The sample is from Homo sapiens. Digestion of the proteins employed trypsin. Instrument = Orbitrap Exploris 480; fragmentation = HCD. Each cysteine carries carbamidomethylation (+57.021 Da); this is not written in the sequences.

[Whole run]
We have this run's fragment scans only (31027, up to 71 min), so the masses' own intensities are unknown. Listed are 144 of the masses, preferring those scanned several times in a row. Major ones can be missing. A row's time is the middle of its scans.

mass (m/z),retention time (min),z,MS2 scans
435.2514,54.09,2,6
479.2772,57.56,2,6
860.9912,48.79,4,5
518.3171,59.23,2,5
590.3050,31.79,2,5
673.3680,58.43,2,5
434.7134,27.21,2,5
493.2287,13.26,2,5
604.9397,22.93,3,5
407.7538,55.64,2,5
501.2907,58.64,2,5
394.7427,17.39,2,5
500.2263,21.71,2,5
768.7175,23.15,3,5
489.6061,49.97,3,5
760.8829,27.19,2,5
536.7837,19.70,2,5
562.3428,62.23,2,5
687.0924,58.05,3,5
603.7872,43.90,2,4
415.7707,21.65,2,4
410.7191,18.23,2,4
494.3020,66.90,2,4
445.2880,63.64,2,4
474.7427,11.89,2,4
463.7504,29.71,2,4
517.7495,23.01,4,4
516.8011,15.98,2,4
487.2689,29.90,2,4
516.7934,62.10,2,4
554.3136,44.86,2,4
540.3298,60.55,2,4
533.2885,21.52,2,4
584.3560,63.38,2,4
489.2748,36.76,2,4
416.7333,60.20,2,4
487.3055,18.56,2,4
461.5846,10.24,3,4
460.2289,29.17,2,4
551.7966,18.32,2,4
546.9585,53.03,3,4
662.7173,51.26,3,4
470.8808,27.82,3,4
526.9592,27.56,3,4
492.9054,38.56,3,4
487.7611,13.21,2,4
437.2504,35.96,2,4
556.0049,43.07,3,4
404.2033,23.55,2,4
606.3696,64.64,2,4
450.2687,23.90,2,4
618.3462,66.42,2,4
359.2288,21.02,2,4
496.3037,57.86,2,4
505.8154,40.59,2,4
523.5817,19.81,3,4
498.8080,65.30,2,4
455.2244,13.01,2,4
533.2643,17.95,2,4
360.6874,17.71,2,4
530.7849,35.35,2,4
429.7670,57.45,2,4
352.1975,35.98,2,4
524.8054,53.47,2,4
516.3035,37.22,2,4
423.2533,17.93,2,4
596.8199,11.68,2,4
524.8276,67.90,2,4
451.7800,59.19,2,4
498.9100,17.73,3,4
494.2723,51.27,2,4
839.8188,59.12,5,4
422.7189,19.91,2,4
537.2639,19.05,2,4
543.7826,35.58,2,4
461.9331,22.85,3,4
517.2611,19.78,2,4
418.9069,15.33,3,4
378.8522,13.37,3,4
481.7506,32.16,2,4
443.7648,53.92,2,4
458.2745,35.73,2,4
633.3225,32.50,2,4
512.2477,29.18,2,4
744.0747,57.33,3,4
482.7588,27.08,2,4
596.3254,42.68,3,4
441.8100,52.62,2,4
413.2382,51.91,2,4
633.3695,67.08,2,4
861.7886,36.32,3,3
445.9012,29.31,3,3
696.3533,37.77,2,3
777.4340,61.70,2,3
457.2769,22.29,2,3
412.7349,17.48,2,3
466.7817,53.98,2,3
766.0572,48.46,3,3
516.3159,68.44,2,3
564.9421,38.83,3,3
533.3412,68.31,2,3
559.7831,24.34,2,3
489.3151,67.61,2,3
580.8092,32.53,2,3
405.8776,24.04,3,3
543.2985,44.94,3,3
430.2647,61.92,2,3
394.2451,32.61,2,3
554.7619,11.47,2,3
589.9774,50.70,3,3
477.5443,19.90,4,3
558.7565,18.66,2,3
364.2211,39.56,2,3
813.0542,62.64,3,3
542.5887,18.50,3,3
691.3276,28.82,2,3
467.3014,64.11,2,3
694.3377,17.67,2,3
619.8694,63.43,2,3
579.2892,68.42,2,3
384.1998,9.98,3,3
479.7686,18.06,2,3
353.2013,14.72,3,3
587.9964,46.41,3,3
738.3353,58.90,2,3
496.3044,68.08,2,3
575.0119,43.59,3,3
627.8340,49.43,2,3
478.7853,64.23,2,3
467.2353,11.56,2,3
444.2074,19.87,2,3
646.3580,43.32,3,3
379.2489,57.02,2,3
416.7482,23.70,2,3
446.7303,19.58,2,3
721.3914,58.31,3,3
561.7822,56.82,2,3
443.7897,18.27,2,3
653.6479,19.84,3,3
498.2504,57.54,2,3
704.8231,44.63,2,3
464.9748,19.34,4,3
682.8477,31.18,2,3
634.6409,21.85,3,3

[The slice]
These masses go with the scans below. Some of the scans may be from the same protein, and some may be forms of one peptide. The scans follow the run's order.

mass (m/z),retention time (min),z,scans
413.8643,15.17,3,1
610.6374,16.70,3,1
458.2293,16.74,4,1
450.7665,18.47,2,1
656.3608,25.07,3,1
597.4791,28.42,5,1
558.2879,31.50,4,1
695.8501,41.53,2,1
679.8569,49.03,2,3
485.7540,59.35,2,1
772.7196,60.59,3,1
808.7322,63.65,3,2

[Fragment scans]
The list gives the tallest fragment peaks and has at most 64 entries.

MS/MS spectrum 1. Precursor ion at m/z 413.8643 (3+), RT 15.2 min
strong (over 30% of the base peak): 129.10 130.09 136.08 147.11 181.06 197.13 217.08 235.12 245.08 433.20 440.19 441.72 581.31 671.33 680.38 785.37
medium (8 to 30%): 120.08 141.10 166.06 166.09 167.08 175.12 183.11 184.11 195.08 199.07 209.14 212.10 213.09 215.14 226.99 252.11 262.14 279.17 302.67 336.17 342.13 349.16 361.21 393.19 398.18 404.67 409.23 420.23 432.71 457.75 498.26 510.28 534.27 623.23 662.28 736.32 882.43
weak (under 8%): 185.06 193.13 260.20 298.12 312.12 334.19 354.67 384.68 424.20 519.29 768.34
Call: DELPNHNCIK
Probability: 0.99
Not ruled out: none found
Explained peaks: 217.08 = a2 | 129.10 = y1-H2O | 441.72 = y7²⁺ | 245.08 = b2 | 433.20 = y7-NH3²⁺ | 147.11 = y1 | 130.09 = y1-NH3 | 671.33 = y5 | 785.37 = y6 | 534.27 = y4 | 212.10 = internal PN | 393.19 = y6²⁺ | 336.17 = y5²⁺ | 498.26 = y8²⁺ | 736.32 = internal PNHNCI | 882.43 = y7 | 252.11 = internal NH | 623.23 = internal PNHNC | 184.11 = internal PN-CO | 420.23 = y3 | 349.16 = internal PNH | 260.20 = y2 | 768.34 = y6-NH3 | 384.68 = y6-NH3²⁺

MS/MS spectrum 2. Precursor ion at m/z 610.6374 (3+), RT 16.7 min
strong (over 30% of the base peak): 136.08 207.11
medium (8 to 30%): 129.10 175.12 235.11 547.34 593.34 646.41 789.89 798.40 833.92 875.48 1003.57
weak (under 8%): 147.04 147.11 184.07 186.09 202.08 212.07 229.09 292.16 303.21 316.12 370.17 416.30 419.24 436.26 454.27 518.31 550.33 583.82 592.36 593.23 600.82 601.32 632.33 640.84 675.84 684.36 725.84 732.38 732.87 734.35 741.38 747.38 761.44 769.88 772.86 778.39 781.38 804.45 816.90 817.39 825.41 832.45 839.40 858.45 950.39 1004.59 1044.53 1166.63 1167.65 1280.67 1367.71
Call: YANNSNYKNDVMIRK
Probability: 0.99
Not ruled out: none found
Explained peaks: 136.08 = immonium Y | 207.11 = a2 | 875.48 = y7 | 798.40 = y13²⁺ | 833.92 = y14²⁺ | 129.10 = y1-H2O | 235.11 = b2 | 547.34 = y4 | 646.41 = y5 | 789.89 = y13-NH3²⁺ | 1003.57 = y8 | 825.41 = y14-NH3²⁺ | 761.44 = y6 | 684.36 = y11²⁺ | 741.38 = y12²⁺ | 1166.63 = y9 | 229.09 = internal NN | 732.87 = y12-NH3²⁺ | 303.21 = y2 | 416.30 = y3 | 202.08 = internal NS | 1280.67 = y10 | 640.84 = y10²⁺ | 186.09 = internal AN | 583.82 = y9²⁺ | 858.45 = y7-NH3 | 316.12 = internal NNS | 675.84 = y11-NH3²⁺ | 184.07 = internal NS-H2O | 1367.71 = y11 | 292.16 = internal YK | 147.11 = y1 | 632.33 = y10-NH3²⁺ | 732.38 = y12-H2O²⁺

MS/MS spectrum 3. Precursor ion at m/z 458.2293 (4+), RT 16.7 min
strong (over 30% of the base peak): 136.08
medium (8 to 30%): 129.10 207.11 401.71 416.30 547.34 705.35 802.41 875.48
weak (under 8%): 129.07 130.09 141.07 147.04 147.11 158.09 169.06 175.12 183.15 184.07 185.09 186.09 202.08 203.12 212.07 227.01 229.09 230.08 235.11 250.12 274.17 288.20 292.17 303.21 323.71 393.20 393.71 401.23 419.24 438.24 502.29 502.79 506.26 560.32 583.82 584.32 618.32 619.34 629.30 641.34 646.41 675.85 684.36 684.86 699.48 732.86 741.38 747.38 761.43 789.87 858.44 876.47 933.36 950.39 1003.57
Same neutral mass as scan 2, at another charge and at about the same time. Recurring here: scan 2's y4, y5, y6, y7, y8, y9²⁺, y11²⁺ and y12²⁺.
Call: YANNSNYKNDVMIRK
Probability: 0.99
Not ruled out: none found
Explained peaks: 136.08 = immonium Y | 547.34 = y4 | 207.11 = a2 | 129.10 = y1-H2O | 416.30 = y3 | 875.48 = y7 | 186.09 = internal AN | 235.11 = b2 | 646.41 = y5 | 684.86 = y11²⁺ M+1 | 684.36 = y11²⁺ | 741.38 = y12²⁺ | 202.08 = internal NS | 584.32 = y9²⁺ M+1 | 184.07 = internal NS-H2O | 323.71 = y5²⁺ | 303.21 = y2 | 583.82 = y9²⁺ | 761.43 = y6 | 274.17 = y4²⁺ | 732.86 = y12-NH3²⁺ | 438.24 = y7²⁺ | 147.11 = y1 | 292.17 = internal YK | 229.09 = internal NN | 502.79 = y8²⁺ M+1 | 502.29 = y8²⁺ | 158.09 = internal AN-CO | 1003.57 = y8 | 230.08 = internal ND | 675.85 = y11-NH3²⁺ | 401.23 = internal MIR | 130.09 = y1-NH3

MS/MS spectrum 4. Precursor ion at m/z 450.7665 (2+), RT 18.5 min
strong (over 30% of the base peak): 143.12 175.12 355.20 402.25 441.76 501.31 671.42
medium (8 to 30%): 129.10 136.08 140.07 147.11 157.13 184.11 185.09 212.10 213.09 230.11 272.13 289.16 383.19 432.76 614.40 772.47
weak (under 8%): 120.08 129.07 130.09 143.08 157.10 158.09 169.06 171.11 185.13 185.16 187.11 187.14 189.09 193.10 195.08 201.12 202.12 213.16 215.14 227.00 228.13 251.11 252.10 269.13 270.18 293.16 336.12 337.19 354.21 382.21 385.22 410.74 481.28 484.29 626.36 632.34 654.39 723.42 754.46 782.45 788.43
Call: QTGIVLNR
Probability: 0.99
Not ruled out: none found
Explained peaks: 501.31 = y4 | 671.42 = y6 | 402.25 = y3 | 441.76 = p-H2O²⁺ | 143.12 = internal GI-CO | 175.12 = y1 | 772.47 = y7 | 212.10 = b2-H2O | 289.16 = y2 | 614.40 = y5 | 383.19 = b4-NH3 | 272.13 = y2-NH3 | 230.11 = b2 | 213.09 = b2-NH3 | 202.12 = a2 | 185.16 = internal IV-CO | 385.22 = y3-NH3 | 171.11 = internal GI | 269.13 = b3-H2O | 484.29 = y4-NH3 | 382.21 = b4-H2O | 270.18 = internal GIV | 481.28 = b5-H2O | 158.09 = y1-NH3 | 654.39 = y6-NH3 | 228.13 = internal LN | 213.16 = internal IV | 754.46 = y7-H2O

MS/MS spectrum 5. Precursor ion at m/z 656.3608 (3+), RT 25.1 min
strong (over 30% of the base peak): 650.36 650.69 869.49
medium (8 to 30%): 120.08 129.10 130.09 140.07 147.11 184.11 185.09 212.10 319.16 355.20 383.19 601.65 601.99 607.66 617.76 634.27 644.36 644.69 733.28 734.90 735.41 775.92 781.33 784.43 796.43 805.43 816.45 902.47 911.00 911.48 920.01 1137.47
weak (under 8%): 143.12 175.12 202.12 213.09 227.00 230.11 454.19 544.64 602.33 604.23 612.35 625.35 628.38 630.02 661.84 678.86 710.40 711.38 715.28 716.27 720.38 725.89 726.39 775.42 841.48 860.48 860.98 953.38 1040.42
Call: QTGIVLNRPVLRGEDGDK
Probability: 0.90
Not ruled out: none found
Explained peaks: 650.69 = p-NH3³⁺ | 650.36 = p-H2O³⁺ | 869.49 = y16²⁺ | 784.43 = y14²⁺ | 129.10 = y1-H2O | 147.11 = y1 | 902.47 = b17-NH3²⁺ | 816.45 = b15-NH3²⁺ | 920.01 = y17²⁺ | 319.16 = y3 | 734.90 = y13²⁺ | 130.09 = y1-NH3 | 212.10 = b2-H2O | 775.92 = y14-NH3²⁺ | 383.19 = b4-NH3 | 202.12 = a2 | 230.11 = b2 | 726.39 = y13-NH3²⁺ | 860.98 = y16-NH3²⁺ | 775.42 = y14-H2O²⁺ | 860.48 = y16-H2O²⁺ | 725.89 = y13-H2O²⁺ | 213.09 = b2-NH3
Further peaks fit a co-eluting peptide: KNDMDEPPSGDFGGDEEK (3+, m/z 656.27): 634.27 = y6 | 733.28 = b6 | 953.38 = y9 | 1040.42 = y10 | 1137.47 = y11

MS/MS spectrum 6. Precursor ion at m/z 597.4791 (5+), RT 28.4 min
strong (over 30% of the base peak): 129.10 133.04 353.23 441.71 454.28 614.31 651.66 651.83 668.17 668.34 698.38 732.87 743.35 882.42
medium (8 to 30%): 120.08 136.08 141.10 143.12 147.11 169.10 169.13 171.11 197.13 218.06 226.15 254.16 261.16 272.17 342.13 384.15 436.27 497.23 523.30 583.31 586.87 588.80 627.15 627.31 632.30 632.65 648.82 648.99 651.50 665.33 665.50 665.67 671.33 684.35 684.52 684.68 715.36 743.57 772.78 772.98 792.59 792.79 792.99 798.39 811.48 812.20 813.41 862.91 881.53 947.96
Call: RPVTCEQGCGLEMPKDELPNHNCIK via the M+1 peak
Probability: 0.98
Not ruled out: none found
Explained peaks: 129.10 = y1-H2O | 882.42 = y7 | 614.31 = b5 | 743.35 = b6 | 353.23 = b3 | 133.04 = immonium C(cam) | 732.87 = y12²⁺ | 454.28 = b4 | 441.71 = y7²⁺ | 947.96 = y16²⁺ | 684.35 = y11²⁺ | 715.36 = a6 | 798.39 = y13²⁺ | 436.27 = b4-H2O | 862.91 = y14²⁺ | 147.11 = y1 | 632.30 = y16³⁺ | 671.33 = y5 | 254.16 = b2

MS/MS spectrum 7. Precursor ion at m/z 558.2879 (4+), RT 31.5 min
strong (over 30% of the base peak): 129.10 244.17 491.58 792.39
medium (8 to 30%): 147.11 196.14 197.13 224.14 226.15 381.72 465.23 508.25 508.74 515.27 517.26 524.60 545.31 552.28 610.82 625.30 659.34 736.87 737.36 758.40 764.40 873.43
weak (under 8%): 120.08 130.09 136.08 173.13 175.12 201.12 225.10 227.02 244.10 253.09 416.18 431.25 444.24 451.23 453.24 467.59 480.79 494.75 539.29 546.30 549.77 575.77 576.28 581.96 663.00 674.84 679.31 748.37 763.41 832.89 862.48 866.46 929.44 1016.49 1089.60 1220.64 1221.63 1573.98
Call: QLVARPD[-18.0106]VVEMHDVTAQDPK
Probability: 0.55
Not ruled out: QLVARPDVVE[-18.0106]MHDVTAQDPK, 0.25; something else, 0.20
Explained peaks (best match): 244.17 = y2 | 491.58 = b13³⁺ | 129.10 = y1-H2O | 545.31 = b10²⁺ | 147.11 = y1 | 226.15 = y2-H2O | 737.36 = b13²⁺ M+1 | 736.87 = b13²⁺ | 381.72 = b7²⁺ | 224.14 = b2-H2O | 524.60 = b14³⁺ | 873.43 = y8 | 659.34 = y6 | 610.82 = b11²⁺ | 758.40 = y7 | 453.24 = b12³⁺ | 1089.60 = b10 | 253.09 = internal HD | 663.00 = b18³⁺ | 130.09 = y1-NH3 | 416.18 = internal TAQD | 581.96 = b16³⁺ | 201.12 = internal VT | 225.10 = internal HD-CO | 173.13 = internal VT-CO | 480.79 = b9²⁺ | 431.25 = b8²⁺ | 1220.64 = b11

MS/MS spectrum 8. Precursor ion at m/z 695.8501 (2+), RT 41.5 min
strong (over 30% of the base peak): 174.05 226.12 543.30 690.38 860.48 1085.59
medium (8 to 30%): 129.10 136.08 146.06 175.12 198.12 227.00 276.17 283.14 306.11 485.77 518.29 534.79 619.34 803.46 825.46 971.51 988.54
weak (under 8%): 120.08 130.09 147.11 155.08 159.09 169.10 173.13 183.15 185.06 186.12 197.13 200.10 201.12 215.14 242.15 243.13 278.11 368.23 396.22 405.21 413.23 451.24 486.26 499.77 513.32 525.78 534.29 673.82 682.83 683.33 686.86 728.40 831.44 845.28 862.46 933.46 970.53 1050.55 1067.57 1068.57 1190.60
Call: SW[+31.9898]PQGLATLETR
Probability: 0.90
Not ruled out: none found
Explained peaks: 1085.59 = y10 | 860.48 = y8 | 543.30 = y10²⁺ | 226.12 = internal PQ | 690.38 = y6 | 988.54 = y9 | 534.79 = y10-NH3²⁺ | 619.34 = y5 | 306.11 = b2 | 276.17 = y2 | 803.46 = y7 | 971.51 = y9-NH3 | 175.12 = y1 | 485.77 = y9-H2O²⁺ | 283.14 = internal PQG | 198.12 = internal PQ-CO | 518.29 = y4 | 396.22 = internal PQGL | 215.14 = internal TL | 1068.57 = y10-NH3 | 243.13 = internal LE | 278.11 = a2 | 405.21 = y3 | 970.53 = y9-H2O | 486.26 = y9-NH3²⁺ | 197.13 = internal TL-H2O | 534.29 = y10-H2O²⁺ | 159.09 = immonium W | 242.15 = internal GLA

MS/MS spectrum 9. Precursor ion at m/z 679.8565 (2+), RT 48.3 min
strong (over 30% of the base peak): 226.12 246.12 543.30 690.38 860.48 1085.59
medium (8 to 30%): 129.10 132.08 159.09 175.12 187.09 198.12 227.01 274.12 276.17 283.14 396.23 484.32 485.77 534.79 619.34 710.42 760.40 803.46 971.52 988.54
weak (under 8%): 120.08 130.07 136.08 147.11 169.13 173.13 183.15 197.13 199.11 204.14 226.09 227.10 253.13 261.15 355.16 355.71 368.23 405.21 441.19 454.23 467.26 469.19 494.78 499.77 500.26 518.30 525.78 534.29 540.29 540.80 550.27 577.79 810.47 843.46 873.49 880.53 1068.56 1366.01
Relative to scan 8, the neutral mass is about 31.99 Da lighter. Recurring here: that scan's y4, y5, y6, y7, y8, y9, y10 and y10²⁺. Moved by the same mass: scan 8's b2 to 274.12.
Call: SWPQGLATLETR
Probability: 0.99
Not ruled out: none found
Explained peaks: 860.48 = y8 | 1085.59 = y10 | 543.30 = y10²⁺ | 226.12 = internal PQ | 246.12 = a2 | 690.38 = y6 | 988.54 = y9 | 274.12 = b2 | 534.79 = y10-NH3²⁺ | 276.17 = y2 | 619.34 = y5 | 198.12 = internal PQ-CO | 283.14 = internal PQG | 485.77 = y9-H2O²⁺ | 971.52 = y9-NH3 | 803.46 = y7 | 175.12 = y1 | 396.23 = internal PQGL | 159.09 = immonium W | 518.30 = y4 | 534.29 = y10-H2O²⁺ | 405.21 = y3 | 1068.56 = y10-NH3 | 494.78 = y9²⁺ | 467.26 = internal PQGLA | 843.46 = y8-NH3

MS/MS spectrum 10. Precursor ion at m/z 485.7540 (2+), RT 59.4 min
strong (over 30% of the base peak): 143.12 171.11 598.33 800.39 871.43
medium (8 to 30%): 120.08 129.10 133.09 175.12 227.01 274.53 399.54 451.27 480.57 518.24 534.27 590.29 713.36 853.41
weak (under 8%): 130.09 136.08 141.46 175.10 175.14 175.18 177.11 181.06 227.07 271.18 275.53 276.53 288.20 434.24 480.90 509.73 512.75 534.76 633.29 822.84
Call: VASDFYLR
Probability: 0.99
Not ruled out: none found
Explained peaks: 800.39 = y6 | 143.12 = a2 | 871.43 = y7 | 598.33 = y4 | 171.11 = b2 | 175.12 = y1 | 120.08 = immonium F | 713.36 = y5 | 451.27 = y3 | 271.18 = y2-NH3 | 288.20 = y2 | 434.24 = y3-NH3 | 136.08 = immonium Y

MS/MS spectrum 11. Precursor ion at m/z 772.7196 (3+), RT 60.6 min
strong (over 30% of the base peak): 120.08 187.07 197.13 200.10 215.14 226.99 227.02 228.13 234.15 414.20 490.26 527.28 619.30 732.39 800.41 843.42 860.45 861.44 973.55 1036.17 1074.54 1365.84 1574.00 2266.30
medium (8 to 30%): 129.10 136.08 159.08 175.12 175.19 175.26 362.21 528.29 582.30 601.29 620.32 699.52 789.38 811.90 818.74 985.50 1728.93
Call: DALNLAQMQEQTLQLEQQSK
Probability: 0.99
Not ruled out: none found
Explained peaks: 732.39 = y6 | 619.30 = y5 | 860.45 = y7 | 843.42 = y7-NH3 | 187.07 = b2 | 973.55 = y8 | 414.20 = b4 | 234.15 = y2 | 527.28 = b5 | 490.26 = y4 | 129.10 = y1-H2O | 159.08 = a2 | 362.21 = y3 | 601.29 = y5-H2O

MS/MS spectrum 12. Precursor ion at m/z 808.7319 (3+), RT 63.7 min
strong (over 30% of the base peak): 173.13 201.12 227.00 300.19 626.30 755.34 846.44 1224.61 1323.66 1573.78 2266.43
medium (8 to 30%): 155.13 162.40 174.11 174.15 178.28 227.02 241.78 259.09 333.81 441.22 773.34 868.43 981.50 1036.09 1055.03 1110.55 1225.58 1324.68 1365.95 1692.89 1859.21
Call: SLVESGCPASIVNELIENAHER
Probability: 0.99
Not ruled out: none found
Explained peaks: 173.13 = a2 | 201.12 = b2 | 1224.61 = y10 | 1323.66 = y11 | 846.44 = y15²⁺ | 300.19 = b3 | 755.34 = y6 | 626.30 = y5 | 1110.55 = y9 | 868.43 = y7 | 441.22 = y3 | 981.50 = y8

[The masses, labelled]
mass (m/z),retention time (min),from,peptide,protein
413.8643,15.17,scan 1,DELPNHNCIK,RNF41
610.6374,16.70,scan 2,YANNSNYKNDVMIRK,MAGOHB (or a close relative)
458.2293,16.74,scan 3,YANNSNYKNDVMIRK,MAGOHB (or a close relative)
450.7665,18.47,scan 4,QTGIVLNR,SF3B2
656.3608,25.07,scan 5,QTGIVLNRPVLRGEDGDK,SF3B2
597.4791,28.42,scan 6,RPVTCEQGCGLEMPKDELPNHNCIK via the M+1 peak,RNF41
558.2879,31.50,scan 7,QLVARPD[-18.0106]VVEMHDVTAQDPK (uncertain),"SF3B2, if the peptide is right"
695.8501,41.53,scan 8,SW[+31.9898]PQGLATLETR,RNF41
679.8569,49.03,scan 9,SWPQGLATLETR,RNF41
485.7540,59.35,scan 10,VASDFYLR,MAGOHB
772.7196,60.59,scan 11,DALNLAQMQEQTLQLEQQSK,ATAD3A (or a close relative)
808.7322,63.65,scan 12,SLVESGCPASIVNELIENAHER,RNF41

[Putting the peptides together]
- Scans 1, 6, 8, 9 and 12: 4 peptides of E3 ubiquitin-protein ligase NRDP1 (RNF41, Q9H4P4). These scans cover residues 112-136 and 232-265 of its 317 residues.
- Scans 2, 3 and 10: 2 peptides of Protein mago nashi homolog 2 (MAGOHB, Q96A72). These scans cover residues 3-10 and 36-50 of its 148 residues. 1 of the peptides could also come from a close relative.
- Scans 4 and 5: 2 peptides of Splicing factor 3B subunit 2 (SF3B2, Q13435). These scans cover residues 60-77 of its 895 residues. Scan 7 may belong here too.